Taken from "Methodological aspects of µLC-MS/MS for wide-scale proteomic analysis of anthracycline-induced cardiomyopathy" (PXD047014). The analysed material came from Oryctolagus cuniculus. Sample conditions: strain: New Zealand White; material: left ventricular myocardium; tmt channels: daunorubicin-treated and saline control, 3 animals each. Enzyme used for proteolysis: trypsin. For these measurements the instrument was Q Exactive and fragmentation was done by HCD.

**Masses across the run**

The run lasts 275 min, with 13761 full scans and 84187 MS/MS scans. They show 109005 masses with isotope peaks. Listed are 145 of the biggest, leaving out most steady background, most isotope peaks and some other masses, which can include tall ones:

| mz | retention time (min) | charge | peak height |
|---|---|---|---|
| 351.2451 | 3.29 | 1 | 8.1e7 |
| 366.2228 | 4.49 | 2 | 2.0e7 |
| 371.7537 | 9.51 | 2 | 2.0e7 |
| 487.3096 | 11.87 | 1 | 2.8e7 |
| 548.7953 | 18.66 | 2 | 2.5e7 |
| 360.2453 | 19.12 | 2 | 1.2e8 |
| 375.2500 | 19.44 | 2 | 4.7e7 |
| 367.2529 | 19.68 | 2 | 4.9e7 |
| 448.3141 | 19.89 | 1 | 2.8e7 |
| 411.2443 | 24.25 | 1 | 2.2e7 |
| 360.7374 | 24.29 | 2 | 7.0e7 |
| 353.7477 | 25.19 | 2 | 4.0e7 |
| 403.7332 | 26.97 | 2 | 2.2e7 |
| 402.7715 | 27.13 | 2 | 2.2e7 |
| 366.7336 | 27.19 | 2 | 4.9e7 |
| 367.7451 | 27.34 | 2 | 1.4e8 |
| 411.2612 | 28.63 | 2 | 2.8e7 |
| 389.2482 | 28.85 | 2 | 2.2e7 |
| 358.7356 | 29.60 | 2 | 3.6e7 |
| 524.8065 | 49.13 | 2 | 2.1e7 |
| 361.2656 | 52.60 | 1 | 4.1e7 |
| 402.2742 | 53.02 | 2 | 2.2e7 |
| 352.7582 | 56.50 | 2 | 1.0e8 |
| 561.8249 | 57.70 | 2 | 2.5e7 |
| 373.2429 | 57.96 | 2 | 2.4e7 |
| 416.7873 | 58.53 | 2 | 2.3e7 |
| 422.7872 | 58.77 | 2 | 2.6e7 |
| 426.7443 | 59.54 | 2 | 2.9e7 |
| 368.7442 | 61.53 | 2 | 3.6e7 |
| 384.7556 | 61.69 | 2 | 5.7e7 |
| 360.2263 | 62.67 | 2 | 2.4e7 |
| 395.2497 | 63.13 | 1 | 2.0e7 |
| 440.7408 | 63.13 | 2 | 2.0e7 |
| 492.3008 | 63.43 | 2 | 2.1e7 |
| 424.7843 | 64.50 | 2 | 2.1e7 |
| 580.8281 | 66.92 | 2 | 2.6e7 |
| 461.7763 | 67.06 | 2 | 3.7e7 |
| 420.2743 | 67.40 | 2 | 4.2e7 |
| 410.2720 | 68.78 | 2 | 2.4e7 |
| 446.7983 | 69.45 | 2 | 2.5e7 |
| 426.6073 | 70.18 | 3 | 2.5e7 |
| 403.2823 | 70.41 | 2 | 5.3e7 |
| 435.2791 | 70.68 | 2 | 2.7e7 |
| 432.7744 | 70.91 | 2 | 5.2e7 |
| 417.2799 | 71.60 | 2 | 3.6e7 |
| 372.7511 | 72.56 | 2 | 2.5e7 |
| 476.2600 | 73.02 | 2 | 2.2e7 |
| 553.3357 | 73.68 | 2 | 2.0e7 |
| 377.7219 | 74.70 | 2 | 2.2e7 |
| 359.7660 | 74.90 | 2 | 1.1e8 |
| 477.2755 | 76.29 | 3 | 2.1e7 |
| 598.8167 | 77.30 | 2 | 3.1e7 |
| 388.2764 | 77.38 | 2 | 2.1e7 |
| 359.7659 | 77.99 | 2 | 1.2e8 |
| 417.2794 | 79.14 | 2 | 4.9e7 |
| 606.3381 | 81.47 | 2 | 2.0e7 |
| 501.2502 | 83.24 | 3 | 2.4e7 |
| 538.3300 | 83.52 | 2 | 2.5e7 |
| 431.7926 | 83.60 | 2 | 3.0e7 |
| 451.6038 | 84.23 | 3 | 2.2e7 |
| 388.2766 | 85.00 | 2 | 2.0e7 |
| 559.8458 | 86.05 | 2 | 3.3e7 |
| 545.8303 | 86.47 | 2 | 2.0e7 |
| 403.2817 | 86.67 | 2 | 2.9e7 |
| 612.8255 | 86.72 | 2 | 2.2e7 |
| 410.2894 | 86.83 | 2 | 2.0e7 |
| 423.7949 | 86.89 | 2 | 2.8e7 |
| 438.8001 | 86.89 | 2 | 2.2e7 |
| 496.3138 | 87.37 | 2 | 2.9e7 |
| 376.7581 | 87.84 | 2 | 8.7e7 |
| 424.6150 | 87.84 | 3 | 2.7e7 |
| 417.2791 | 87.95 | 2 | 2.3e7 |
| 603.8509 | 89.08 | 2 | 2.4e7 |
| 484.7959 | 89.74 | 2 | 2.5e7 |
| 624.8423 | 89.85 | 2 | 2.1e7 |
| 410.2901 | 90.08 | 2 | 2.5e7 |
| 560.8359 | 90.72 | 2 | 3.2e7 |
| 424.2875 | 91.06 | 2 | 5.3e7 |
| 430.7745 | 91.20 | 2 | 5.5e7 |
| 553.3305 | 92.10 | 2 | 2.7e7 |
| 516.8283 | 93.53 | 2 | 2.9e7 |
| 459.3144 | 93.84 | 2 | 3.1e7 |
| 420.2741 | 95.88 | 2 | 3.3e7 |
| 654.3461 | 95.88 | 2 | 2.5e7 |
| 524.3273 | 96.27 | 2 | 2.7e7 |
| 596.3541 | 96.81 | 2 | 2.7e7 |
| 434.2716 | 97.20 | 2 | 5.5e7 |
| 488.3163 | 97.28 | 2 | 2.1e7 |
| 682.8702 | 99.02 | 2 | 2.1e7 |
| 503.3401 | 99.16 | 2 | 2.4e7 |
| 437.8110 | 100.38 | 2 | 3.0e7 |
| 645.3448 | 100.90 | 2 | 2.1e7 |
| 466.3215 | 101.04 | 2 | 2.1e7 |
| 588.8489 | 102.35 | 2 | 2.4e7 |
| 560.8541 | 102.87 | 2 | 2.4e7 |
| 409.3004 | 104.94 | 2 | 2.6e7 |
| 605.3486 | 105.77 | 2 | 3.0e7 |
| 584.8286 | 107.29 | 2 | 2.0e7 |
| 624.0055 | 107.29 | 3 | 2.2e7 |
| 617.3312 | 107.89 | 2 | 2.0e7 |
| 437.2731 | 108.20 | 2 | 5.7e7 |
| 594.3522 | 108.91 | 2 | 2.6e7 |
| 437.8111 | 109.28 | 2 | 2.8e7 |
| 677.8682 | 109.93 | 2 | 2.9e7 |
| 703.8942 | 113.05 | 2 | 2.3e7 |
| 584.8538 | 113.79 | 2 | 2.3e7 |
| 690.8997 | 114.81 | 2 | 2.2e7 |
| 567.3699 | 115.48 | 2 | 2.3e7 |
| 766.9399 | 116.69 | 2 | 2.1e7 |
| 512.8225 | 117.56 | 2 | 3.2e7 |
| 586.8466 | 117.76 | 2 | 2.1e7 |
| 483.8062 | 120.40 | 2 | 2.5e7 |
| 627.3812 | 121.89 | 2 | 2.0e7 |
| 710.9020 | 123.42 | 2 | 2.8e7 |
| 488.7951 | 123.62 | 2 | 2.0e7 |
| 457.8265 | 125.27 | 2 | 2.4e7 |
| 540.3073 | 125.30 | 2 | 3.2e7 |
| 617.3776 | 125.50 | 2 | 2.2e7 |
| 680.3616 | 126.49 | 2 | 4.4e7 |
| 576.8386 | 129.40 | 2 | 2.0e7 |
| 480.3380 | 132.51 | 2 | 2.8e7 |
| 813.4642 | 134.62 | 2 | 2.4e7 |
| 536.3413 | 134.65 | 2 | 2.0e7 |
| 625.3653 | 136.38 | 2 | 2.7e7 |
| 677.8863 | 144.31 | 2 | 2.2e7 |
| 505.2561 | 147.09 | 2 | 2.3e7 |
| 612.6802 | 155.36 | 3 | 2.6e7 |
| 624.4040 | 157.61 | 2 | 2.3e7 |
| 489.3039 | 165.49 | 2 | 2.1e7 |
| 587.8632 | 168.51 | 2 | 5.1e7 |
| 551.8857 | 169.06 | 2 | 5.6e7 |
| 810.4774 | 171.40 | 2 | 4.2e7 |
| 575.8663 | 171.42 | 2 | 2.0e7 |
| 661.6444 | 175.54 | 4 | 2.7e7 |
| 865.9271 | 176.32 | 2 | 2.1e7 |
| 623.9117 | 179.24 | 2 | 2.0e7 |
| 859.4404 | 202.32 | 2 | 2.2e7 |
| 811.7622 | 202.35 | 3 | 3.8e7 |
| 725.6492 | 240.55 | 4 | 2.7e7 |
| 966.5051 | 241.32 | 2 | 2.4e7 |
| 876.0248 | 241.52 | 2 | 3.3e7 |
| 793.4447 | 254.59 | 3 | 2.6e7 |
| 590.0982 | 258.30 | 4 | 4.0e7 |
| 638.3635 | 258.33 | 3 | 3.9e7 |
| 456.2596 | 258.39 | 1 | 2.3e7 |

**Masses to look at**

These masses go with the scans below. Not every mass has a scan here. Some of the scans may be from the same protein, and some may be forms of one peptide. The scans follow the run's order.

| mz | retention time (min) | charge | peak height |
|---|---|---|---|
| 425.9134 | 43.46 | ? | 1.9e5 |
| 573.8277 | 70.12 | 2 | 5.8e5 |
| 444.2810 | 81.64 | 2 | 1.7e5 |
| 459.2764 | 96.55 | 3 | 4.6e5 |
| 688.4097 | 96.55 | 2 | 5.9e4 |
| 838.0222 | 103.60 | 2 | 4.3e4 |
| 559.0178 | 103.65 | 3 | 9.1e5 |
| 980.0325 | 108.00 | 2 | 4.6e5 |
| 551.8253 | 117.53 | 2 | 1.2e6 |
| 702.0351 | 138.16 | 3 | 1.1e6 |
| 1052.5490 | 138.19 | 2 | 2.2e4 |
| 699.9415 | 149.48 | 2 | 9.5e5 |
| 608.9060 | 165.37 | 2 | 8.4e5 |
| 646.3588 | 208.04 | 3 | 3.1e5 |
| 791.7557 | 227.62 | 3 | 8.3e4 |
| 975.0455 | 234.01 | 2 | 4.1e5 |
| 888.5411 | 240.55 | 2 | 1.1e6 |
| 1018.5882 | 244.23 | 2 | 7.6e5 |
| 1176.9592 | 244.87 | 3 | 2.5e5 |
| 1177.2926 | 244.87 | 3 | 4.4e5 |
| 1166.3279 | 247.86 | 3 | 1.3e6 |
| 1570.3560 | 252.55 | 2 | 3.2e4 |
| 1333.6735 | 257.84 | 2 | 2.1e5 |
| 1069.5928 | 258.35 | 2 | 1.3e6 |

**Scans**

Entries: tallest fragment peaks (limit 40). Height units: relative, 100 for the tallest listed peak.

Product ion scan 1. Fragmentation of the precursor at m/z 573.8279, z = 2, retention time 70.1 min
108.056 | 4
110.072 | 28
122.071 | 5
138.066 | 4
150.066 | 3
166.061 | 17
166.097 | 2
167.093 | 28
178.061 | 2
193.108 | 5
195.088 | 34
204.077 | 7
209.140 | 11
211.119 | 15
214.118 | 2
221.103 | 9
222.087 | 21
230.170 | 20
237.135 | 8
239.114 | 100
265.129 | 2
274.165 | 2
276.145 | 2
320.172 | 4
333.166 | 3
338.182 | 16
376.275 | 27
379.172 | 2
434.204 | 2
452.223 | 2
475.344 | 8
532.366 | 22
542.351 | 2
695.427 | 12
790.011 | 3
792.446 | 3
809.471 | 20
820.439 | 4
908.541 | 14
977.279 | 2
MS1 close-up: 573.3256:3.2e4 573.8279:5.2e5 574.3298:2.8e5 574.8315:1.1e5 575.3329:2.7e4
Proposed peptides:
- THVNYGVK[TMT6plex] (confident, 99%)
From: Trifunctional enzyme subunit alpha, mitochondrial (HADHA, G1SXX5)
Peak annotations:
110.072 → imm H
209.140 → internal HV-CO
211.119 → a2
214.118 → internal VN
221.103 → b2-H2O
230.170 → intact tag
237.135 → internal HV
239.114 → b2
320.172 → b3-H2O
338.182 → b3
376.275 → y1
434.204 → internal VNYG
452.223 → b4
475.344 → y2
532.366 → y3
695.427 → y4
792.446 → y5-NH3
809.471 → y5
908.541 → y6

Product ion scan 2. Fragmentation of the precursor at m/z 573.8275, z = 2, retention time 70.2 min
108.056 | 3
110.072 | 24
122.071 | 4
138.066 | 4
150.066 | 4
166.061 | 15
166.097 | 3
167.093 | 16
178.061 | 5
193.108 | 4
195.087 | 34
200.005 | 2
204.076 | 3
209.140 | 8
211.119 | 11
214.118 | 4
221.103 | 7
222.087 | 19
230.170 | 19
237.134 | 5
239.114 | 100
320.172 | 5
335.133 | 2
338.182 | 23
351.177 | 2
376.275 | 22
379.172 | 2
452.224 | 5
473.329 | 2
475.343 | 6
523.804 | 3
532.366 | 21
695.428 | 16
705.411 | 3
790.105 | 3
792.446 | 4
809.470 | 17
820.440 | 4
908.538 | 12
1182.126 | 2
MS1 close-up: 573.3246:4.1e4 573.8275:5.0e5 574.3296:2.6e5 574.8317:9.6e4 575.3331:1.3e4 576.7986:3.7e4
The same precursor as scan 1 and at about the same time. The peaks in common include that scan's b3, b4, y1, y2, y3, y4, y5 and y6.
Proposed peptides:
- THVNYGVK[TMT6plex] (confident, 99%)
From: Trifunctional enzyme subunit alpha, mitochondrial (HADHA, G1SXX5)
Peak annotations:
110.072 → imm H
209.140 → internal HV-CO
211.119 → a2
214.118 → internal VN
221.103 → b2-H2O
230.170 → intact tag
237.134 → internal HV
239.114 → b2
320.172 → b3-H2O
335.133 → internal NYG
338.182 → b3
351.177 → internal HVN
376.275 → y1
452.224 → b4
475.343 → y2
532.366 → y3
695.428 → y4
792.446 → y5-NH3
809.470 → y5
908.538 → y6

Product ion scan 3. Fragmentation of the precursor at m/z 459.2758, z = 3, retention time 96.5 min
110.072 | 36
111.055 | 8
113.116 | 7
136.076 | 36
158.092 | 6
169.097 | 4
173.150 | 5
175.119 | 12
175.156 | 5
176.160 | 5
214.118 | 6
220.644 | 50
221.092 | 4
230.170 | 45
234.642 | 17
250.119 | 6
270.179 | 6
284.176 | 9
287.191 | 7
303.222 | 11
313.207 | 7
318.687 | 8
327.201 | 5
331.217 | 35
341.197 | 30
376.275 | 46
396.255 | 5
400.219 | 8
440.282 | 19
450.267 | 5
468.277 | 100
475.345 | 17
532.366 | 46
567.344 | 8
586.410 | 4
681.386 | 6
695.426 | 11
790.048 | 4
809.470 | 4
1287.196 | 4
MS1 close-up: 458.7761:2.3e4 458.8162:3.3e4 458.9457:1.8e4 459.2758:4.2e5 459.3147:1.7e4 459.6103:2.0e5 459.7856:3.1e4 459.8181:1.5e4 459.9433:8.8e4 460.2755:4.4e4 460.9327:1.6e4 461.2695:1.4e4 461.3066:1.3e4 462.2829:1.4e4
Compared with scan 1, the neutral mass is about 229.16 Da heavier. Recurring here: that scan's y1, y2, y3, y4 and y5. Moved by the same mass: scan 1's b2 to 468.277, b3 to 567.344, b4 to 681.386.
Proposed peptides:
- [TMT6plex]-THVNYGVK[TMT6plex] (confident, 99%)
From: Trifunctional enzyme subunit alpha, mitochondrial (HADHA, G1SXX5)
Peak annotations:
110.072 → imm H
136.076 → imm Y
214.118 → internal VN
221.092 → internal YG
230.170 → intact tag
234.642 → b2^2+
284.176 → b3^2+
303.222 → a1
331.217 → b1
341.197 → b4^2+
376.275 → y1
440.282 → a2
450.267 → b2-H2O
468.277 → b2
475.345 → y2
532.366 → y3
567.344 → b3
681.386 → b4
695.426 → y4
809.470 → y5

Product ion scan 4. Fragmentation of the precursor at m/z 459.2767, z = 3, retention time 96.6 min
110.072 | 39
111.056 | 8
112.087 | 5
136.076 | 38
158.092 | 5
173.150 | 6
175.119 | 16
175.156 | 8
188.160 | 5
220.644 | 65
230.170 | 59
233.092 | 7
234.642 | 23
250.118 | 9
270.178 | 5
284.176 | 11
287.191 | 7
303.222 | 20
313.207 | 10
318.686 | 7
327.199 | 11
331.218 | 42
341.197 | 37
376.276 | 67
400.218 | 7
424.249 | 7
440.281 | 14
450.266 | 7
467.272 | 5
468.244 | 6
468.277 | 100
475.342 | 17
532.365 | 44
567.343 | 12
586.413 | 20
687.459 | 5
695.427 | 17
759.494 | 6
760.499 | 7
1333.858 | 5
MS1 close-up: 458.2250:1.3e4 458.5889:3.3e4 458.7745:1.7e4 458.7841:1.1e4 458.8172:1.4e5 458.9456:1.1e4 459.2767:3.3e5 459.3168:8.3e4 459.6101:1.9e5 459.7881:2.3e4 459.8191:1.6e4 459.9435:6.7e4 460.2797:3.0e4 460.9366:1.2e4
The same precursor as scan 3 and at about the same time. Shared peaks include scan 3's b2^2+, b3, b3^2+, b4^2+, y1, y2, y3 and y4.
Proposed peptides:
- [TMT6plex]-THVNYGVK[TMT6plex] (confident, 99%)
From: Trifunctional enzyme subunit alpha, mitochondrial (HADHA, G1SXX5)
Peak annotations:
110.072 → imm H
136.076 → imm Y
230.170 → intact tag
234.642 → b2^2+
284.176 → b3^2+
303.222 → a1
331.218 → b1
341.197 → b4^2+
376.276 → y1
440.281 → a2
450.266 → b2-H2O
468.277 → b2
475.342 → y2
532.365 → y3
567.343 → b3
695.427 → y4

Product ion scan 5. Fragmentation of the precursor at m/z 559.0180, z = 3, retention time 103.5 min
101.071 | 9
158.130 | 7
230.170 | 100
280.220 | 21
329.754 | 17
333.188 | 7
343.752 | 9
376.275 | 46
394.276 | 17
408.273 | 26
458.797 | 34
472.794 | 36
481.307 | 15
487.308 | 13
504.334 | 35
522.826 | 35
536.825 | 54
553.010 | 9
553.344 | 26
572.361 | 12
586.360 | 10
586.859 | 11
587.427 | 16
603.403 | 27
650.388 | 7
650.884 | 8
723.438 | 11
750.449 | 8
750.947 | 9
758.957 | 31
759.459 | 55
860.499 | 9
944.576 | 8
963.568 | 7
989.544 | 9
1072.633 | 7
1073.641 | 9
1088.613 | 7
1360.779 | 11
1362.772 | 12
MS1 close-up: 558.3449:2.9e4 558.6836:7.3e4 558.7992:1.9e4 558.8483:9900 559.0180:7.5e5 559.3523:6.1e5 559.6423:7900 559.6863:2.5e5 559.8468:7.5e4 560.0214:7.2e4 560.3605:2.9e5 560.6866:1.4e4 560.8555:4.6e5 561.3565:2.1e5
Proposed peptides:
- [TMT6plex]-K[TMT6plex]VEEQVQK[TMT6plex] (confident, 99%)
From: Trifunctional enzyme subunit alpha, mitochondrial (HADHA, G1SXX5)
Peak annotations:
101.071 → imm Q
230.170 → intact tag
343.752 → b2^2+
376.275 → y1
408.273 → b3^2+
472.794 → b4^2+
487.308 → y2-NH3
504.334 → y2
536.825 → b5^2+
553.010 → p-H2O^3+
553.344 → p-NH3^3+
586.360 → b6^2+
586.859 → b6^2+ iso1
587.427 → b1
603.403 → y3
650.388 → b7^2+
650.884 → b7^2+ iso1
860.499 → y5
944.576 → b4
989.544 → y6
1072.633 → b5
1073.641 → b5 iso1
1088.613 → y7

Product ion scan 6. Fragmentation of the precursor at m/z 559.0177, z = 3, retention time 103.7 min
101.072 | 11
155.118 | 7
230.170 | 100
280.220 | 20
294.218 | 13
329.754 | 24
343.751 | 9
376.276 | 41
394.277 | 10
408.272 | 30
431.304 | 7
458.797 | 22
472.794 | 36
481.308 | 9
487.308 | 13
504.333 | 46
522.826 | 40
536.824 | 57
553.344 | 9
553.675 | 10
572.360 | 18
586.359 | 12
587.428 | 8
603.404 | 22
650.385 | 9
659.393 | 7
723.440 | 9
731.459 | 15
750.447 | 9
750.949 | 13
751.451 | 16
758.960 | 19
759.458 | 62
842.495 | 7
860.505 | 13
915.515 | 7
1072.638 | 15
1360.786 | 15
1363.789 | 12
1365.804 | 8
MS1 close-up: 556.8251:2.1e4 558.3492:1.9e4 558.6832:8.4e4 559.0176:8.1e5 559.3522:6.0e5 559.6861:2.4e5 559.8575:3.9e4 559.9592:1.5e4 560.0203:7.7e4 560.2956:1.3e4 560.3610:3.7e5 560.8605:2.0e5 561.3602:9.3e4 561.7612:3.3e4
The same precursor as scan 5 and at about the same time. Recurring here: that scan's b5, b5^2+, b6^2+, b7^2+, y1, y2, y3 and y5.
Proposed peptides:
- [TMT6plex]-K[TMT6plex]VEEQVQK[TMT6plex] (confident, 99%)
From: Trifunctional enzyme subunit alpha, mitochondrial (HADHA, G1SXX5)
Peak annotations:
101.072 → imm Q
230.170 → intact tag
294.218 → b1^2+
343.751 → b2^2+
376.276 → y1
408.272 → b3^2+
472.794 → b4^2+
487.308 → y2-NH3
504.333 → y2
536.824 → b5^2+
553.344 → p-NH3^3+
553.675 → p-NH3^3+ iso1
586.359 → b6^2+
587.428 → b1
603.404 → y3
650.385 → b7^2+
731.459 → y4
842.495 → y5-H2O
860.505 → y5
1072.638 → b5

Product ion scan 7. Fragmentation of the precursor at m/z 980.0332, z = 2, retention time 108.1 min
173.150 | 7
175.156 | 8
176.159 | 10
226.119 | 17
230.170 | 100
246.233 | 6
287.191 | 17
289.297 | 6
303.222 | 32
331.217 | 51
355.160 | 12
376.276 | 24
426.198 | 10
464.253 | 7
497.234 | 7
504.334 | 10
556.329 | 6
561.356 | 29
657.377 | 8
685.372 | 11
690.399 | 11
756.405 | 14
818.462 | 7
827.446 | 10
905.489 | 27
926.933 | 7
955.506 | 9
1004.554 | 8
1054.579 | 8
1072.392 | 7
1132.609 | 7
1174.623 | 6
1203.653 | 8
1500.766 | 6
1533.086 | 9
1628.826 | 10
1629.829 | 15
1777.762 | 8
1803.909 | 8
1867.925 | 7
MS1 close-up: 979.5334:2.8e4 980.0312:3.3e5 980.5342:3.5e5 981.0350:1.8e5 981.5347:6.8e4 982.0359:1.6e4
Proposed peptides:
- [TMT6plex]-TPQEAAQVSQEGQK[TMT6plex] (confident, 99%)
From: Trifunctional enzyme subunit alpha, mitochondrial (HADHA, G1SXX5)
Peak annotations:
226.119 → internal PQ
230.170 → intact tag
303.222 → a1
331.217 → b1
355.160 → internal PQE
376.276 → y1
426.198 → internal PQEA
497.234 → internal PQEAA
504.334 → y2
556.329 → b3
561.356 → y3
657.377 → a4
685.372 → b4
690.399 → y4
756.405 → b5
818.462 → y5
827.446 → b6
905.489 → y6
955.506 → b7
1004.554 → y7
1054.579 → b8
1132.609 → y8
1203.653 → y9

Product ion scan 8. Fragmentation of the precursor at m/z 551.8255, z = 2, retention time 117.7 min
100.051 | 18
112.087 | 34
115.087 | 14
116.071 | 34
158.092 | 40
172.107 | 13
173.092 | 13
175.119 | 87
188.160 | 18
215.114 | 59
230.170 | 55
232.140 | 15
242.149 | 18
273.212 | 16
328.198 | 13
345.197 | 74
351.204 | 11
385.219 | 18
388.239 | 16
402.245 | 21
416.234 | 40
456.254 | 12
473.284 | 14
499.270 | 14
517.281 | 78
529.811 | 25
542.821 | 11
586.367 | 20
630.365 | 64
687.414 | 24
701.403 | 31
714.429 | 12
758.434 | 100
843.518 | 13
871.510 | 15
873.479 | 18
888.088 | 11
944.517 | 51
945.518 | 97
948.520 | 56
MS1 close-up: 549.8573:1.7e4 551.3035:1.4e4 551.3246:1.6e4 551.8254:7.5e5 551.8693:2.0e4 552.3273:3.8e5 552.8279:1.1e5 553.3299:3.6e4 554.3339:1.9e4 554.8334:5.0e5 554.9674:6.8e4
Proposed peptides:
- [TMT6plex]-DATLAGLGR (confident, 99%)
From: Trifunctional enzyme subunit alpha, mitochondrial (HADHA, G1SXX5)
Peak annotations:
112.087 → imm R-NH3
158.092 → y1-NH3
173.092 → internal AT
175.119 → y1
215.114 → y2-NH3
230.170 → intact tag
232.140 → y2
242.149 → internal LAG
328.198 → y3-NH3
345.197 → b1
385.219 → y4-NH3
388.239 → a2
402.245 → y4
416.234 → b2
456.254 → y5-NH3
473.284 → y5
499.270 → b3-H2O
517.281 → b3
542.821 → p-H2O^2+
586.367 → y6
630.365 → b4
687.414 → y7
701.403 → b5
843.518 → a7
871.510 → b7

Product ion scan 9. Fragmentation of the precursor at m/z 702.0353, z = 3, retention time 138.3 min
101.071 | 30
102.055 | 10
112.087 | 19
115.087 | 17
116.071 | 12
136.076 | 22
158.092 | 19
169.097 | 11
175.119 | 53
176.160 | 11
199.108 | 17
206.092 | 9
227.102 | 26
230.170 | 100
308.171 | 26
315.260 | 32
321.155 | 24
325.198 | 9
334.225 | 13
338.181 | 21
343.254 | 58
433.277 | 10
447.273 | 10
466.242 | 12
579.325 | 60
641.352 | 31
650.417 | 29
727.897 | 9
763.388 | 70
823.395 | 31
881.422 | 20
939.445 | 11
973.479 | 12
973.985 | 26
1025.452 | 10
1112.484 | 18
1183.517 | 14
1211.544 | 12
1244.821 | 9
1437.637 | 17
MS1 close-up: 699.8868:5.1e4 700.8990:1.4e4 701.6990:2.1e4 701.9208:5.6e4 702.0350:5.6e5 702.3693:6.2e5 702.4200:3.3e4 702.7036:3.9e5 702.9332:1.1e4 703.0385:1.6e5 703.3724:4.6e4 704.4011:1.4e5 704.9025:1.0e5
Proposed peptides:
- [TMT6plex]-LPARPEVSSDEDIQYR (confident, 99%)
From: Trifunctional enzyme subunit alpha, mitochondrial (HADHA, G1SXX5)
Peak annotations:
101.071 → imm Q
102.055 → imm E
112.087 → imm R-NH3
136.076 → imm Y
158.092 → y1-NH3
169.097 → internal PA
175.119 → y1
199.108 → internal PE-CO
227.102 → internal PE
230.170 → intact tag
315.260 → a1
321.155 → y2-NH3
325.198 → internal PAR
334.225 → b4^2+
338.181 → y2
343.254 → b1
447.273 → b6^2+
466.242 → y3
579.325 → y4
641.352 → b10^2+
650.417 → b4-NH3
763.388 → b12^2+
823.395 → y6
881.422 → y15^2+
1025.452 → y8
1112.484 → y9
1211.544 → y10
1437.637 → y12

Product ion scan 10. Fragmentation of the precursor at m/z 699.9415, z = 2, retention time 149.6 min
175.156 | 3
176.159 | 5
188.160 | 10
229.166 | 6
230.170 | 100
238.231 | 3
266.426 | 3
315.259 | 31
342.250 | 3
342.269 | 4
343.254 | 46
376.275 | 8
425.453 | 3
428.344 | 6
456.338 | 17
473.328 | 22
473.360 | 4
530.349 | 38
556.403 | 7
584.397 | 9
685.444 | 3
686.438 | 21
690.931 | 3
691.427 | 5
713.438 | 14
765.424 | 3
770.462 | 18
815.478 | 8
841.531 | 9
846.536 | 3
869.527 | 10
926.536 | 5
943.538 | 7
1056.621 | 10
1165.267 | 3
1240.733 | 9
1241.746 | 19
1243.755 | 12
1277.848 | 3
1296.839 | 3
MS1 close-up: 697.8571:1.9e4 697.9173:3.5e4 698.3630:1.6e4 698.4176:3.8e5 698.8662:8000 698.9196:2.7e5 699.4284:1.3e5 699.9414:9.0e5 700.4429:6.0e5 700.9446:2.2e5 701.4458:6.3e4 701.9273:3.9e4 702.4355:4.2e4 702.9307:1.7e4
Proposed peptides:
- [TMT6plex]-ILQEGVGPK[TMT6plex] (confident, 99%)
From: Trifunctional enzyme subunit alpha, mitochondrial (HADHA, G1SXX5)
Peak annotations:
230.170 → intact tag
315.259 → a1
343.254 → b1
376.275 → y1
428.344 → a2
456.338 → b2
473.328 → y2
530.349 → y3
556.403 → a3
584.397 → b3
685.444 → a4
686.438 → y5
690.931 → p-H2O^2+
691.427 → p-NH3^2+
713.438 → b4
770.462 → b5
815.478 → y6
841.531 → a6
869.527 → b6
943.538 → y7
1056.621 → y8

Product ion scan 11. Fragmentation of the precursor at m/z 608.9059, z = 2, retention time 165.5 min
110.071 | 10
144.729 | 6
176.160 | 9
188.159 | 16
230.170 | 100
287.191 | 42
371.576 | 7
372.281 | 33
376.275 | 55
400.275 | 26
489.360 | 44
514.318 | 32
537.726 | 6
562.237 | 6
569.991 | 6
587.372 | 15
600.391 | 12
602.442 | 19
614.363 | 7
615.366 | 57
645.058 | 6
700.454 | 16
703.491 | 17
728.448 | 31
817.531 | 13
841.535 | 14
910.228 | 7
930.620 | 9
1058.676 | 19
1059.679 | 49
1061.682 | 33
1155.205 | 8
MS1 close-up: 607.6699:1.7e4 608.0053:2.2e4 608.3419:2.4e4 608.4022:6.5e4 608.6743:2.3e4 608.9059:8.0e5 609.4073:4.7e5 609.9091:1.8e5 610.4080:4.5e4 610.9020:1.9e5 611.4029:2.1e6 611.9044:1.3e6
Proposed peptides:
- [TMT6plex]-GLNTILK[TMT6plex] (fairly confident, 95%)
From: Trifunctional enzyme subunit alpha, mitochondrial (HADHA, G1SXX5)
Peak annotations:
230.170 → intact tag
287.191 → b1
372.281 → a2
376.275 → y1
400.275 → b2
489.360 → y2
514.318 → b3
587.372 → a4
600.391 → p-NH3^2+
602.442 → y3
615.366 → b4
700.454 → a5
703.491 → y4
728.448 → b5
817.531 → y5
841.535 → b6
930.620 → y6

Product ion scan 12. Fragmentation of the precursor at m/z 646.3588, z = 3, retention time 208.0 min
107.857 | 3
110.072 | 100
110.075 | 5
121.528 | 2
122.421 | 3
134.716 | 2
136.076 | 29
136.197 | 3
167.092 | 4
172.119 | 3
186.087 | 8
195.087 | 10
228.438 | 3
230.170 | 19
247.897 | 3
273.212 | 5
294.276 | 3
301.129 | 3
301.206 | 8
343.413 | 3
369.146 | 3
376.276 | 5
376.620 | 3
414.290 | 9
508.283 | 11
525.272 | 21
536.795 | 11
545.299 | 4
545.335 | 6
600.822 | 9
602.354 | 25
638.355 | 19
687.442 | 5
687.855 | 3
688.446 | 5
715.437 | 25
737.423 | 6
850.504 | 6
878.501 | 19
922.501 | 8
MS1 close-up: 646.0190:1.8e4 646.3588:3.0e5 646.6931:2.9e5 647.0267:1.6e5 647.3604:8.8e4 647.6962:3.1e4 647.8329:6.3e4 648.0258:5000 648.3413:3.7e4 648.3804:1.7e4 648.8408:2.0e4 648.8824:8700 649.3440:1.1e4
Proposed peptides:
- [TMT6plex]-ALMGLYHGQVLC[Methylthio]K[TMT6plex] (confident, 99%)
From: Trifunctional enzyme subunit alpha, mitochondrial (HADHA, G1SXX5)
Peak annotations:
110.072 → imm H
136.076 → imm Y
167.092 → internal HG-CO
186.087 → internal GQ
195.087 → internal HG
230.170 → intact tag
273.212 → a1
301.129 → internal YH
301.206 → b1
376.276 → y1
414.290 → b2
508.283 → b7^2+
525.272 → y2
536.795 → b8^2+
545.335 → b3
600.822 → b9^2+
602.354 → b4
638.355 → y3
687.442 → a5
715.437 → b5
737.423 → y4
850.504 → a6
878.501 → b6
922.501 → y6

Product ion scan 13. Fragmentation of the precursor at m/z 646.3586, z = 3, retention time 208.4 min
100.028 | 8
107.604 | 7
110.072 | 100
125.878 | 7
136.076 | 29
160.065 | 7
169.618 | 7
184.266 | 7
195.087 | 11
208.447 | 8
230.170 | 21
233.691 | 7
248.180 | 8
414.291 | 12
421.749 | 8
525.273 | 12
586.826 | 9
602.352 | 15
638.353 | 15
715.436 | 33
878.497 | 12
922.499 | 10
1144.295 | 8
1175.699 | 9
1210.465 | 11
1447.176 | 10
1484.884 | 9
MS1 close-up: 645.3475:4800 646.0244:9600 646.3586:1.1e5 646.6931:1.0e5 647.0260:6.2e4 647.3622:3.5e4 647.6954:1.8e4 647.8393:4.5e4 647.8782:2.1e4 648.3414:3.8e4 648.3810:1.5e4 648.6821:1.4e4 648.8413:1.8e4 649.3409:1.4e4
The same precursor as scan 12 and at about the same time. Shared peaks include scan 12's b2, b4, b5, b6, y2, y3 and y6.
Proposed peptides:
- [TMT6plex]-ALMGLYHGQVLC[Methylthio]K[TMT6plex] (confident, 99%)
From: Trifunctional enzyme subunit alpha, mitochondrial (HADHA, G1SXX5)
Peak annotations:
110.072 → imm H
136.076 → imm Y
195.087 → internal HG
230.170 → intact tag
414.291 → b2
525.273 → y2
602.352 → b4
638.353 → y3
715.436 → b5
878.497 → b6
922.499 → y6

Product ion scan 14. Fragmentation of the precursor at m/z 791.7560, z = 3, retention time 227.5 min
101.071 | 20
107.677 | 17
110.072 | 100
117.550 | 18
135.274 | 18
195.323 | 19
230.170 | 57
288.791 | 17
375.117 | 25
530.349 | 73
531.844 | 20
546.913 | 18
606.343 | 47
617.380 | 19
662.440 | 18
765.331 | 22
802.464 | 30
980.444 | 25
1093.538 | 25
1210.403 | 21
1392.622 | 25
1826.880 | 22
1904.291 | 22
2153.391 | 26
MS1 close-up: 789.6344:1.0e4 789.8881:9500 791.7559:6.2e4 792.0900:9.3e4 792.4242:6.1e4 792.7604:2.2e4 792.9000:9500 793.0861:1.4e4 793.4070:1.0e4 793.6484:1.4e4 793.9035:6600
Proposed peptides:
- [TMT6plex]-QFTPC[Methylthio]QLLIDHANSPGK[TMT6plex] (fairly confident, 90%)
From: Trifunctional enzyme subunit alpha, mitochondrial (HADHA, G1SXX5)
Peak annotations:
101.071 → imm Q
110.072 → imm H
230.170 → intact tag
375.117 → internal PC[Methylthio]Q
530.349 → y3
606.343 → b3
617.380 → y4
802.464 → y6
980.444 → b6
1093.538 → b7
1826.880 → b14-NH3

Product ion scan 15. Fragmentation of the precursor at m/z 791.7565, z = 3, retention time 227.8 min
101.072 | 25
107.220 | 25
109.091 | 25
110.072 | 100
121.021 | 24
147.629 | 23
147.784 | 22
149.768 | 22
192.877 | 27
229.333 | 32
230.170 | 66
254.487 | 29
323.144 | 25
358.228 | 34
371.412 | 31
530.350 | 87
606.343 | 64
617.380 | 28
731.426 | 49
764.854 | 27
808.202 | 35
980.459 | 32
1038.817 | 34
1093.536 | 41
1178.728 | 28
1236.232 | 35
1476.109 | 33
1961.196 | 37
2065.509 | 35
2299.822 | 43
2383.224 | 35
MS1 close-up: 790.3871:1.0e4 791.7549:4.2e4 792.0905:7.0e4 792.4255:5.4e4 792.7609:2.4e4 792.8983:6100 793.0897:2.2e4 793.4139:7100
Same precursor as scan 14 and at about the same time. Recurring here: scan 14's b3, b6, b7, y3 and y4.
Proposed peptides:
- [TMT6plex]-QFTPC[Methylthio]QLLIDHANSPGK[TMT6plex] (fairly confident, 90%)
From: Trifunctional enzyme subunit alpha, mitochondrial (HADHA, G1SXX5)
Peak annotations:
101.072 → imm Q
110.072 → imm H
230.170 → intact tag
323.144 → internal HAN
358.228 → b1
530.350 → y3
606.343 → b3
617.380 → y4
731.426 → y5
980.459 → b6
1093.536 → b7

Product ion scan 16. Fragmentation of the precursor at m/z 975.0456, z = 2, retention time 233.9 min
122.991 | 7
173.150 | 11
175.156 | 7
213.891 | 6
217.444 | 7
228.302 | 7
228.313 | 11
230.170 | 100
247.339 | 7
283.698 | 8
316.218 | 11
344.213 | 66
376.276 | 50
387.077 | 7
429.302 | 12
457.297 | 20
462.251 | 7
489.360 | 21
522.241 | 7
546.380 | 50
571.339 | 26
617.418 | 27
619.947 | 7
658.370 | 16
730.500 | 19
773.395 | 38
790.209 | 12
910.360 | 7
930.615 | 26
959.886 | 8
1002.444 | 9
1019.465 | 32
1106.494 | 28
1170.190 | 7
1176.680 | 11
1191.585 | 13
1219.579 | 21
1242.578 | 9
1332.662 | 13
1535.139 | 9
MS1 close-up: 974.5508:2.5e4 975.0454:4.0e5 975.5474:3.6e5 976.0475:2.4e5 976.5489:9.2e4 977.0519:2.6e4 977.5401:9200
Proposed peptides:
- [TMT6plex]-NLNSDMDSILAGLK[TMT6plex] (confident, 99%)
From: Trifunctional enzyme subunit alpha, mitochondrial (HADHA, G1SXX5)
Peak annotations:
230.170 → intact tag
316.218 → a1
344.213 → b1
376.276 → y1
429.302 → a2
457.297 → b2
489.360 → y2
546.380 → y3
571.339 → b3
617.418 → y4
658.370 → b4
730.500 → y5
773.395 → b5
930.615 → y7
1002.444 → b7-NH3
1019.465 → b7
1106.494 → b8
1176.680 → y9
1191.585 → a9
1219.579 → b9
1332.662 → b10

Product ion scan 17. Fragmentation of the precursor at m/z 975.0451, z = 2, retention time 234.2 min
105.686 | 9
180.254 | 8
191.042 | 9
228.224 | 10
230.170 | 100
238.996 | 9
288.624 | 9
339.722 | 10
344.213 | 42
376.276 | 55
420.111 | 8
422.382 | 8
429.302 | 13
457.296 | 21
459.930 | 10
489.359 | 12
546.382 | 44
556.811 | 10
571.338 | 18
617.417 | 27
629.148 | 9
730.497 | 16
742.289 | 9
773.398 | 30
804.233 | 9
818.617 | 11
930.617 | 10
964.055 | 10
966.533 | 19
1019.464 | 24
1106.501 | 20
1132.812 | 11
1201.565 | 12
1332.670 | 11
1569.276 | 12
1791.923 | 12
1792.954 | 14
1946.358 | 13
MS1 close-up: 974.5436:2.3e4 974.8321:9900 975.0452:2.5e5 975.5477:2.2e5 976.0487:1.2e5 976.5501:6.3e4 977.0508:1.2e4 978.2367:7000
The same precursor as scan 16 and at about the same time. Shared peaks include scan 16's b8, b10, y1, y2, y3, y4, y5 and y7.
Proposed peptides:
- [TMT6plex]-NLNSDMDSILAGLK[TMT6plex] (confident, 99%)
From: Trifunctional enzyme subunit alpha, mitochondrial (HADHA, G1SXX5)
Peak annotations:
230.170 → intact tag
344.213 → b1
376.276 → y1
429.302 → a2
457.296 → b2
489.359 → y2
546.382 → y3
571.338 → b3
617.417 → y4
730.497 → y5
773.398 → b5
930.617 → y7
966.533 → p-NH3^2+
1019.464 → b7
1106.501 → b8
1201.565 → b9-H2O
1332.670 → b10

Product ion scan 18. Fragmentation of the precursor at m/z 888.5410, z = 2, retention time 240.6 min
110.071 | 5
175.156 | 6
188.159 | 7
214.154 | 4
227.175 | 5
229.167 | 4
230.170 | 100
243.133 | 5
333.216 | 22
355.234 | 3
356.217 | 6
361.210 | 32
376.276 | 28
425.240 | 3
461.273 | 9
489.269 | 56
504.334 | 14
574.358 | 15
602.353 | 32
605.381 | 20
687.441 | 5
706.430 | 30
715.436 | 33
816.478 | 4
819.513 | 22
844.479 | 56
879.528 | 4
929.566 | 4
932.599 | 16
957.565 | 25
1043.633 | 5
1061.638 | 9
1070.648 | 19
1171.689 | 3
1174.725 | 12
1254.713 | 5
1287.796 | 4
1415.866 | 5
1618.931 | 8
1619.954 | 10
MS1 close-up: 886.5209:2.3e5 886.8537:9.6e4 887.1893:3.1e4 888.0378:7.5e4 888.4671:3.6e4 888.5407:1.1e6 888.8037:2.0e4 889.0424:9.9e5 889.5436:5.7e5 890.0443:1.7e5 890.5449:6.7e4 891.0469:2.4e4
Proposed peptides:
- [TMT6plex]-MQLLEIITTQK[TMT6plex] (confident, 99%)
From: Trifunctional enzyme subunit alpha, mitochondrial (HADHA, G1SXX5)
Peak annotations:
227.175 → internal LL
230.170 → intact tag
243.133 → internal LE
333.216 → a1
355.234 → internal QLL
356.217 → internal LLE
361.210 → b1
376.276 → y1
461.273 → a2
489.269 → b2
504.334 → y2
574.358 → a3
602.353 → b3
605.381 → y3
687.441 → a4
706.430 → y4
715.436 → b4
819.513 → y5
844.479 → b5
879.528 → p-H2O^2+
929.566 → a6
932.599 → y6
957.565 → b6
1043.633 → y7-H2O
1061.638 → y7
1070.648 → b7
1171.689 → b8
1174.725 → y8
1287.796 → y9
1415.866 → y10

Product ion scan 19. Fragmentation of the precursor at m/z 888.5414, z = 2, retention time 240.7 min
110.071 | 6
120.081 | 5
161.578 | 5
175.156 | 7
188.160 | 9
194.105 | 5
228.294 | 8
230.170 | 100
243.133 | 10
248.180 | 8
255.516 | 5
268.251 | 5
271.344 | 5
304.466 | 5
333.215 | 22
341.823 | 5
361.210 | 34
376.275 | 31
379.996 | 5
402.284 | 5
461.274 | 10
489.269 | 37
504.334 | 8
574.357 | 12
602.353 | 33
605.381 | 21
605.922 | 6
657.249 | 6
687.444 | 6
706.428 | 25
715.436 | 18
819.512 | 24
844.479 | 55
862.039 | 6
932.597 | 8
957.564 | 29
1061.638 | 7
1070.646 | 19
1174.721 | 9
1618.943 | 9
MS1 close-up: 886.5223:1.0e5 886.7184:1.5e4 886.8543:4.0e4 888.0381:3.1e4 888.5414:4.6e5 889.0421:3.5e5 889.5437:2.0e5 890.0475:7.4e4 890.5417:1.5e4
Same precursor as scan 18 and at about the same time. Shared peaks include scan 18's y1, y2, y3, y4, y5, y6, y7 and y8.
Proposed peptides:
- [TMT6plex]-MQLLEIITTQK[TMT6plex] (confident, 99%)
From: Trifunctional enzyme subunit alpha, mitochondrial (HADHA, G1SXX5)
Peak annotations:
230.170 → intact tag
243.133 → internal LE
333.215 → a1
361.210 → b1
376.275 → y1
461.274 → a2
489.269 → b2
504.334 → y2
574.357 → a3
602.353 → b3
605.381 → y3
687.444 → a4
706.428 → y4
715.436 → b4
819.512 → y5
844.479 → b5
932.597 → y6
957.564 → b6
1061.638 → y7
1070.646 → b7
1174.721 → y8

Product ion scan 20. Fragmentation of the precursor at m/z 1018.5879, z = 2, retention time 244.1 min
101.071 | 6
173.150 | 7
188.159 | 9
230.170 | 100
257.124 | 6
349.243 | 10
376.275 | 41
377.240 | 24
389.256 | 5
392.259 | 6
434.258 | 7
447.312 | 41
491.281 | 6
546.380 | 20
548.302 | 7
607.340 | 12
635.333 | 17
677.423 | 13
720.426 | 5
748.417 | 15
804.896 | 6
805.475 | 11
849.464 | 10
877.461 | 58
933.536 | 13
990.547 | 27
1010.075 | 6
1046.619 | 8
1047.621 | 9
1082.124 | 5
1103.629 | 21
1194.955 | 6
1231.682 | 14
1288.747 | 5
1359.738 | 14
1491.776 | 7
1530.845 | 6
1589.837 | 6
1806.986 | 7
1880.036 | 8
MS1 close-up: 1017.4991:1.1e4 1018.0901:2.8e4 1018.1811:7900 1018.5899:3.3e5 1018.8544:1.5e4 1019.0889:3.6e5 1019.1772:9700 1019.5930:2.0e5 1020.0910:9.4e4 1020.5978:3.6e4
Proposed peptides:
- [TMT6plex]-FGGGSLELLQQMVAK[TMT6plex] (confident, 99%)
From: Trifunctional enzyme subunit alpha, mitochondrial (HADHA, G1SXX5)
Peak annotations:
101.071 → imm Q
230.170 → intact tag
257.124 → internal QQ
349.243 → a1
376.275 → y1
377.240 → b1
434.258 → b2
447.312 → y2
491.281 → b3
546.380 → y3
548.302 → b4
607.340 → a5
635.333 → b5
677.423 → y4
720.426 → a6
748.417 → b6
805.475 → y5
849.464 → a7
877.461 → b7
933.536 → y6
990.547 → b8
1010.075 → p-NH3^2+
1046.619 → y7
1047.621 → y7 iso1
1103.629 → b9
1231.682 → b10
1288.747 → y9
1359.738 → b11
1589.837 → b13

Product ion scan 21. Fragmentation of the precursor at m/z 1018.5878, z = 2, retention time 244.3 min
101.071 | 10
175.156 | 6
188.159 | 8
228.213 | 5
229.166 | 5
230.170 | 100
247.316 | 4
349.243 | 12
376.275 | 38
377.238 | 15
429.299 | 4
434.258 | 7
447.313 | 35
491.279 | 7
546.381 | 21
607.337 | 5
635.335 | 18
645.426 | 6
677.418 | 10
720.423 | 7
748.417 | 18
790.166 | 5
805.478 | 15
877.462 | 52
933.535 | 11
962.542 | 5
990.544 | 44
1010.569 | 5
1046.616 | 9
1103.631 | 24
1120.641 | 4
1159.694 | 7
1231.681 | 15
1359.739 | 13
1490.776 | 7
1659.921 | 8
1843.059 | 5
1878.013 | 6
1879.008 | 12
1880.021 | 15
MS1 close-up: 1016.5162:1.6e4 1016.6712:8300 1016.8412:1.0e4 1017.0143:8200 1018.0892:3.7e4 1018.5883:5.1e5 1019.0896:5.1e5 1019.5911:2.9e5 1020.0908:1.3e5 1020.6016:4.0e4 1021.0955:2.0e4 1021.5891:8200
Same precursor as scan 20 and at about the same time. The peaks in common include that scan's b11, y1, y2, y3, y4, y5, y6 and y7.
Proposed peptides:
- [TMT6plex]-FGGGSLELLQQMVAK[TMT6plex] (confident, 99%)
From: Trifunctional enzyme subunit alpha, mitochondrial (HADHA, G1SXX5)
Peak annotations:
101.071 → imm Q
230.170 → intact tag
349.243 → a1
376.275 → y1
377.238 → b1
429.299 → y2-H2O
434.258 → b2
447.313 → y2
491.279 → b3
546.381 → y3
607.337 → a5
635.335 → b5
677.418 → y4
720.423 → a6
748.417 → b6
805.478 → y5
877.462 → b7
933.535 → y6
962.542 → a8
990.544 → b8
1046.616 → y7
1103.631 → b9
1159.694 → y8
1231.681 → b10
1359.739 → b11
1490.776 → b12
1659.921 → y14

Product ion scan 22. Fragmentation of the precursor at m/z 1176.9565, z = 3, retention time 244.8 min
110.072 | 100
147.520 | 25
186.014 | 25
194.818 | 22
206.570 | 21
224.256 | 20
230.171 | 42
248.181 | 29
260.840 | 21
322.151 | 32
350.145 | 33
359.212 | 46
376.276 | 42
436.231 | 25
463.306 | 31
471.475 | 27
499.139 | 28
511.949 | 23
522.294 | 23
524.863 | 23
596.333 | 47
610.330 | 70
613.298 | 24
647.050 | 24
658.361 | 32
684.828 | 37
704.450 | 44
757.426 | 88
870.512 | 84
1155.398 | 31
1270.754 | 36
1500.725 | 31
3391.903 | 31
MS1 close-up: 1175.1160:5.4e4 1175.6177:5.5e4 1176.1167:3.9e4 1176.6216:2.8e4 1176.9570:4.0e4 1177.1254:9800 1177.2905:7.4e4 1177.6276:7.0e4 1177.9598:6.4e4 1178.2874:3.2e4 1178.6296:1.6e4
Proposed peptides:
- [TMT6plex]-EVEAVIPDHC[Methylthio]VFASNTSALPINEIAAVSK[TMT6plex] (fairly confident, 90%)
From: Trifunctional enzyme subunit alpha, mitochondrial (HADHA, G1SXX5)
Peak annotations:
110.072 → imm H
230.171 → intact tag
350.145 → internal PDH
359.212 → b1
376.276 → y1
463.306 → y2
499.139 → internal PDHC[Methylthio]
610.330 → b9^2+
658.361 → b4
684.828 → b10^2+
704.450 → y5
757.426 → b5
870.512 → b6
1270.754 → y10

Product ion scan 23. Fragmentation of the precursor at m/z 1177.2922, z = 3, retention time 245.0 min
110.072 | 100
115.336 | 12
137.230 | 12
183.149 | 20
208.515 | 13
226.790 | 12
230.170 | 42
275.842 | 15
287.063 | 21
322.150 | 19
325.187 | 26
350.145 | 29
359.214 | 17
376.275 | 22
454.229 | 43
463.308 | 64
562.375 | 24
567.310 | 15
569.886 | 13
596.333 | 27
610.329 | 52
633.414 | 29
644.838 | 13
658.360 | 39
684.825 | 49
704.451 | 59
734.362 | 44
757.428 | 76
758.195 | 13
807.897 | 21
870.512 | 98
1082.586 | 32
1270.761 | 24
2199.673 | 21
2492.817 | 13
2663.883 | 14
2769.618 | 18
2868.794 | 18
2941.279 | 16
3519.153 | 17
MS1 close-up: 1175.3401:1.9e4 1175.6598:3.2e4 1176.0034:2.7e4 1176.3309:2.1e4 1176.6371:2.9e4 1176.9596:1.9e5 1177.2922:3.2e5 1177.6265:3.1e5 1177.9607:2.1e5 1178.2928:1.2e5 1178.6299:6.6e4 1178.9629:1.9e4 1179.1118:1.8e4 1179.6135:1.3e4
Proposed peptides:
- [TMT6plex]-EVEAVIPDHC[Methylthio]VFASNTSALPINEIAAVSK[TMT6plex] as its M+1 isotope (confident, 98%)
From: Trifunctional enzyme subunit alpha, mitochondrial (HADHA, G1SXX5)
Peak annotations:
110.072 → imm H
230.170 → intact tag
287.063 → internal HC[Methylthio]
325.187 → internal PIN
350.145 → internal PDH
359.214 → b1
376.275 → y1
454.229 → internal PINE
463.308 → y2
562.375 → y3
567.310 → internal PINEI
610.329 → b9^2+
633.414 → y4
658.360 → b4
684.825 → b10^2+
704.451 → y5
734.362 → b11^2+
757.428 → b5
807.897 → b12^2+
870.512 → b6
1082.586 → b8
1270.761 → y10

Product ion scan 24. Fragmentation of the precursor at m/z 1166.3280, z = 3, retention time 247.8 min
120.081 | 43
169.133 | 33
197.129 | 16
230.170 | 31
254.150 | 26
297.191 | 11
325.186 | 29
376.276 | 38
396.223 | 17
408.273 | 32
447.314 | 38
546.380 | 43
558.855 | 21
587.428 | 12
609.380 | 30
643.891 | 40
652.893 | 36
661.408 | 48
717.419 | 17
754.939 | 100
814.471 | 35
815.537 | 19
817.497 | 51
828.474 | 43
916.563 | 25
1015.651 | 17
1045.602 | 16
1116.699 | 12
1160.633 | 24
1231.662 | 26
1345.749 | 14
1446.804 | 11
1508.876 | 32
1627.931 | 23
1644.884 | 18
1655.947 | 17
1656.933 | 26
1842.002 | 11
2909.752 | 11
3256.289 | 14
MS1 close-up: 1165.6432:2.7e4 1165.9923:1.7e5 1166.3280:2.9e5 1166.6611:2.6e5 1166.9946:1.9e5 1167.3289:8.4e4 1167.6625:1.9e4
Proposed peptides:
- [TMT6plex]-K[TMT6plex]LDSLTTSFGFPVGAATLADEVGVDVAK[TMT6plex] as its M+1 isotope (confident, 99%)
From: Trifunctional enzyme subunit alpha, mitochondrial (HADHA, G1SXX5)
Peak annotations:
120.081 → imm F
169.133 → internal PV-CO
197.129 → internal PV
230.170 → intact tag
254.150 → internal PVG
325.186 → internal PVGA
376.276 → y1
396.223 → internal PVGAA
408.273 → b3^2+
447.314 → y2
546.380 → y3
558.855 → b6^2+
587.428 → b1
609.380 → b7^2+
643.891 → b8-H2O^2+
652.893 → b8^2+
661.408 → y4
717.419 → b9-H2O^2+
754.939 → b10^2+
815.537 → b3
817.497 → y6
828.474 → b11^2+
916.563 → y7
1015.651 → b5
1045.602 → y8
1116.699 → b6
1160.633 → y9
1231.662 → y10
1508.876 → b10
1644.884 → y15
1655.947 → b11

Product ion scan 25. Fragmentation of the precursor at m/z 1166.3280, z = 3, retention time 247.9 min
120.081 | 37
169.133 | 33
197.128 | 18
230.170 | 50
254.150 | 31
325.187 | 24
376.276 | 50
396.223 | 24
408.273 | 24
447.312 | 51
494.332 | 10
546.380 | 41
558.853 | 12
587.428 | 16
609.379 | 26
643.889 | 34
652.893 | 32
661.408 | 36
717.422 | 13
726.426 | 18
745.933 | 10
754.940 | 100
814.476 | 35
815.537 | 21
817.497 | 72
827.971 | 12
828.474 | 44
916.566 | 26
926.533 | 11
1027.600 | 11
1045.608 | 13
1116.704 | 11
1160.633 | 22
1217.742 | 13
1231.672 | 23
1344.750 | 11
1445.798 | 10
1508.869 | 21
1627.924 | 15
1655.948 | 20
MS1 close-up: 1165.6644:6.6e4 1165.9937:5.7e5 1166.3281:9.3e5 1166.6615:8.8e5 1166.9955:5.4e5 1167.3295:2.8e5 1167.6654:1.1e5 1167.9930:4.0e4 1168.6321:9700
Proposed peptides:
- [TMT6plex]-K[TMT6plex]LDSLTTSFGFPVGAATLADEVGVDVAK[TMT6plex] as its M+1 isotope (confident, 99%)
From: Trifunctional enzyme subunit alpha, mitochondrial (HADHA, G1SXX5)
Peak annotations:
120.081 → imm F
169.133 → internal PV-CO
197.128 → internal PV
230.170 → intact tag
254.150 → internal PVG
325.187 → internal PVGA
376.276 → y1
396.223 → internal PVGAA
408.273 → b3^2+
447.312 → y2
546.380 → y3
558.853 → b6^2+
587.428 → b1
609.379 → b7^2+
643.889 → b8-H2O^2+
652.893 → b8^2+
661.408 → y4
717.422 → b9-H2O^2+
726.426 → b9^2+
745.933 → b10-H2O^2+
754.940 → b10^2+
815.537 → b3
817.497 → y6
828.474 → b11^2+
916.566 → y7
926.533 → b13^2+
1027.600 → y8-H2O
1045.608 → y8
1116.704 → b6
1160.633 → y9
1217.742 → b7
1231.672 → y10
1344.750 → y11
1445.798 → y12
1508.869 → b10
1655.948 → b11

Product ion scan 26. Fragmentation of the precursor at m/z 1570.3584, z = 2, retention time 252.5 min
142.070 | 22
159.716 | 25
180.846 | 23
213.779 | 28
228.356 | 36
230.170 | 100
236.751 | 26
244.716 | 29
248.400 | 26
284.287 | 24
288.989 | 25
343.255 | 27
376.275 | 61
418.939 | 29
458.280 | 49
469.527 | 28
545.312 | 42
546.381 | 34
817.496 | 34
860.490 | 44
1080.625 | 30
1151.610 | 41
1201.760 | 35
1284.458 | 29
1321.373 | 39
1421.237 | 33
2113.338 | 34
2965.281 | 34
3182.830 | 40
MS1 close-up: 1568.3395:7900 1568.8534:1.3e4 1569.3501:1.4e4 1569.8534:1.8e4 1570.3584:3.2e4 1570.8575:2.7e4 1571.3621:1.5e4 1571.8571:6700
Proposed peptides:
- [TMT6plex]-LDSLTTSFGFPVGAATLADEVGVDVAK[TMT6plex] as its M+1 isotope (fairly confident, 90%)
From: Trifunctional enzyme subunit alpha, mitochondrial (HADHA, G1SXX5)
Peak annotations:
230.170 → intact tag
343.255 → b1
376.275 → y1
458.280 → b2
545.312 → b3
546.381 → y3
817.496 → y6
860.490 → b6
1151.610 → b9

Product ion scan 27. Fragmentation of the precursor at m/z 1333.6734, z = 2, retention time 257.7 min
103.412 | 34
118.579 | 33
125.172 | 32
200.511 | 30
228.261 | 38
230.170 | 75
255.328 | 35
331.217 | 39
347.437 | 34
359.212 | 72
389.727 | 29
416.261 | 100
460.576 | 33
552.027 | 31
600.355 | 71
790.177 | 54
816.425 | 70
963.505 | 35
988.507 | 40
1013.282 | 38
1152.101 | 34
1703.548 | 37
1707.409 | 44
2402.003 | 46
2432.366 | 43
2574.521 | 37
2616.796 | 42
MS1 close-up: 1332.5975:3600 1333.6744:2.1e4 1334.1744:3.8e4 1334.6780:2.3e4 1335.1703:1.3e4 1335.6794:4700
Proposed peptides:
- [TMT6plex]-ELQSEFIEVMNEIWASDQIR (fairly confident, 90%)
From: Trifunctional enzyme subunit alpha, mitochondrial (HADHA, G1SXX5)
Peak annotations:
230.170 → intact tag
331.217 → a1
359.212 → b1
416.261 → y3
600.355 → b3
816.425 → b5
963.505 → b6
988.507 → y8

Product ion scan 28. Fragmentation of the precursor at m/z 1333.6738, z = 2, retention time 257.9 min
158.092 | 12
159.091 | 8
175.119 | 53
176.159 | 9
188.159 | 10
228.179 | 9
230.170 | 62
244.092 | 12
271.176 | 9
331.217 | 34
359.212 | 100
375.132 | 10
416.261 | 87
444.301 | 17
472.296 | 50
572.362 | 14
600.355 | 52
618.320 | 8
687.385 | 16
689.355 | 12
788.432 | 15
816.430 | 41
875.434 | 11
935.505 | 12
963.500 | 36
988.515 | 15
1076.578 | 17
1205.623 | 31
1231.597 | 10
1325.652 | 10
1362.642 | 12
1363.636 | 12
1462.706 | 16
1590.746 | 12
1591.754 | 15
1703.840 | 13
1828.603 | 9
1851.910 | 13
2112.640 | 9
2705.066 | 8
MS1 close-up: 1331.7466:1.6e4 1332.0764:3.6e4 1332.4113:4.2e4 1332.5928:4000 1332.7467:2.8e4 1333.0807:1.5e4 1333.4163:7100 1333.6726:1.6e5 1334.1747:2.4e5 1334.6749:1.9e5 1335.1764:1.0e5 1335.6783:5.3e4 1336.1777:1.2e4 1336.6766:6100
The same precursor as scan 27 and at about the same time. The peaks in common include that scan's b1, b3, b5, b6, y3 and y8.
Proposed peptides:
- [TMT6plex]-ELQSEFIEVMNEIWASDQIR (confident, 99%)
From: Trifunctional enzyme subunit alpha, mitochondrial (HADHA, G1SXX5)
Peak annotations:
158.092 → y1-NH3
159.091 → imm W
175.119 → y1
230.170 → intact tag
244.092 → internal NE
271.176 → y2-NH3
331.217 → a1
359.212 → b1
375.132 → internal MNE
416.261 → y3
444.301 → a2
472.296 → b2
572.362 → a3
600.355 → b3
618.320 → y5
687.385 → b4
689.355 → y6
788.432 → a5
816.430 → b5
875.434 → y7
935.505 → a6
963.500 → b6
988.515 → y8
1076.578 → b7
1205.623 → b8
1231.597 → y10
1362.642 → y11
1363.636 → y11 iso1
1590.746 → y13
1591.754 → y13 iso1
1703.840 → y14

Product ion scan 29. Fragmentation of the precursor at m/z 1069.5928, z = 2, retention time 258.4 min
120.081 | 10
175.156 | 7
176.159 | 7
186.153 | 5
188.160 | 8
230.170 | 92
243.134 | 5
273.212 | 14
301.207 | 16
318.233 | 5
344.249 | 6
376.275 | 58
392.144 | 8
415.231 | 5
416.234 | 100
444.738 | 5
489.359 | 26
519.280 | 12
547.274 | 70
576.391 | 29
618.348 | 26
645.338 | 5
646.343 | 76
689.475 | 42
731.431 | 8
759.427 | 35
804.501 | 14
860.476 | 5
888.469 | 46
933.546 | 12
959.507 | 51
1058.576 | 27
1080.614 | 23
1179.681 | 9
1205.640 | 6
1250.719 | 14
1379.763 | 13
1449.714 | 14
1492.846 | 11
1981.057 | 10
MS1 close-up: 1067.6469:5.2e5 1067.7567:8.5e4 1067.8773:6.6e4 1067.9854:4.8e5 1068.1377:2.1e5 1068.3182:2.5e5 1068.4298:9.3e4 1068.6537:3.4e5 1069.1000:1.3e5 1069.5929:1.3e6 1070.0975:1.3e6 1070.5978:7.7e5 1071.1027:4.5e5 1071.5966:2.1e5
Proposed peptides:
- [TMT6plex]-ADMVIEAVFEDLSLK[TMT6plex] (confident, 99%)
From: Trifunctional enzyme subunit alpha, mitochondrial (HADHA, G1SXX5)
Peak annotations:
120.081 → imm F
230.170 → intact tag
243.134 → internal IE
273.212 → a1
301.207 → b1
376.275 → y1
392.144 → internal FED
416.234 → b2
489.359 → y2
519.280 → a3
547.274 → b3
576.391 → y3
618.348 → a4
646.343 → b4
689.475 → y4
731.431 → a5
759.427 → b5
804.501 → y5
860.476 → a6
888.469 → b6
933.546 → y6
959.507 → b7
1058.576 → b8
1080.614 → y7
1179.681 → y8
1205.640 → b9
1250.719 → y9
1379.763 → y10
1449.714 → b11
1492.846 → y11

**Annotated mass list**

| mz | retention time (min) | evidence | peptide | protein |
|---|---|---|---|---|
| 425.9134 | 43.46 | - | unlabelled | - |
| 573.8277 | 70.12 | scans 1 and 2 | THVNYGVK[TMT6plex] | HADHA |
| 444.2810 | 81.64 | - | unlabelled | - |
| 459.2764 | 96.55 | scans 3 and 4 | [TMT6plex]-THVNYGVK[TMT6plex] | HADHA |
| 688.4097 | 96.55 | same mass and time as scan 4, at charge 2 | [TMT6plex]-THVNYGVK[TMT6plex] | HADHA |
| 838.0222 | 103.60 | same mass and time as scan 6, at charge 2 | [TMT6plex]-K[TMT6plex]VEEQVQK[TMT6plex] | HADHA |
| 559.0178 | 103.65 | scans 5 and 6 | [TMT6plex]-K[TMT6plex]VEEQVQK[TMT6plex] | HADHA |
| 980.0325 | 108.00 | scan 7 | [TMT6plex]-TPQEAAQVSQEGQK[TMT6plex] | HADHA |
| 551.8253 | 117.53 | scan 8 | [TMT6plex]-DATLAGLGR | HADHA |
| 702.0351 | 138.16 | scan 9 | [TMT6plex]-LPARPEVSSDEDIQYR | HADHA |
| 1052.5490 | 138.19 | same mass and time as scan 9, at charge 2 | [TMT6plex]-LPARPEVSSDEDIQYR | HADHA |
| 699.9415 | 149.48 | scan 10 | [TMT6plex]-ILQEGVGPK[TMT6plex] | HADHA |
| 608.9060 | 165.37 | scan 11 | [TMT6plex]-GLNTILK[TMT6plex] | HADHA |
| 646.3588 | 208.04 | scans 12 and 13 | [TMT6plex]-ALMGLYHGQVLC[Methylthio]K[TMT6plex] | HADHA |
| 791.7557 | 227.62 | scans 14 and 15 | [TMT6plex]-QFTPC[Methylthio]QLLIDHANSPGK[TMT6plex] | HADHA |
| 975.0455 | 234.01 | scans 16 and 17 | [TMT6plex]-NLNSDMDSILAGLK[TMT6plex] | HADHA |
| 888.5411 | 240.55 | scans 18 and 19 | [TMT6plex]-MQLLEIITTQK[TMT6plex] | HADHA |
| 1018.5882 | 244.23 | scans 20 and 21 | [TMT6plex]-FGGGSLELLQQMVAK[TMT6plex] | HADHA |
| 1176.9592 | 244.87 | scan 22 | [TMT6plex]-EVEAVIPDHC[Methylthio]VFASNTSALPINEIAAVSK[TMT6plex] | HADHA |
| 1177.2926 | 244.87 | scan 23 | [TMT6plex]-EVEAVIPDHC[Methylthio]VFASNTSALPINEIAAVSK[TMT6plex] as its M+1 isotope | HADHA |
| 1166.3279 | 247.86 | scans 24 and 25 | [TMT6plex]-K[TMT6plex]LDSLTTSFGFPVGAATLADEVGVDVAK[TMT6plex] as its M+1 isotope | HADHA |
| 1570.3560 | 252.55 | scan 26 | [TMT6plex]-LDSLTTSFGFPVGAATLADEVGVDVAK[TMT6plex] as its M+1 isotope | HADHA |
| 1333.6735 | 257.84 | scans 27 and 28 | [TMT6plex]-ELQSEFIEVMNEIWASDQIR | HADHA |
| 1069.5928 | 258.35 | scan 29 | [TMT6plex]-ADMVIEAVFEDLSLK[TMT6plex] | HADHA |

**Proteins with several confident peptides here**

- Scans 1, 2, 3, 4, 5, 6, 7, 8, 9, 10, 11, 12, 13, 14, 15, 16, 17, 18, 19, 20, 21, 22, 23, 24, 25, 26, 27, 28 and 29: 17 peptides of Trifunctional enzyme subunit alpha, mitochondrial (HADHA, G1SXX5). These scans cover residues 39-46, 67-86, 112-125, 285-292, 338-350, 384-399, 441-455, 461-489, 506-516, 561-597, 611-625, 647-676 and 743-759 of its 797 residues.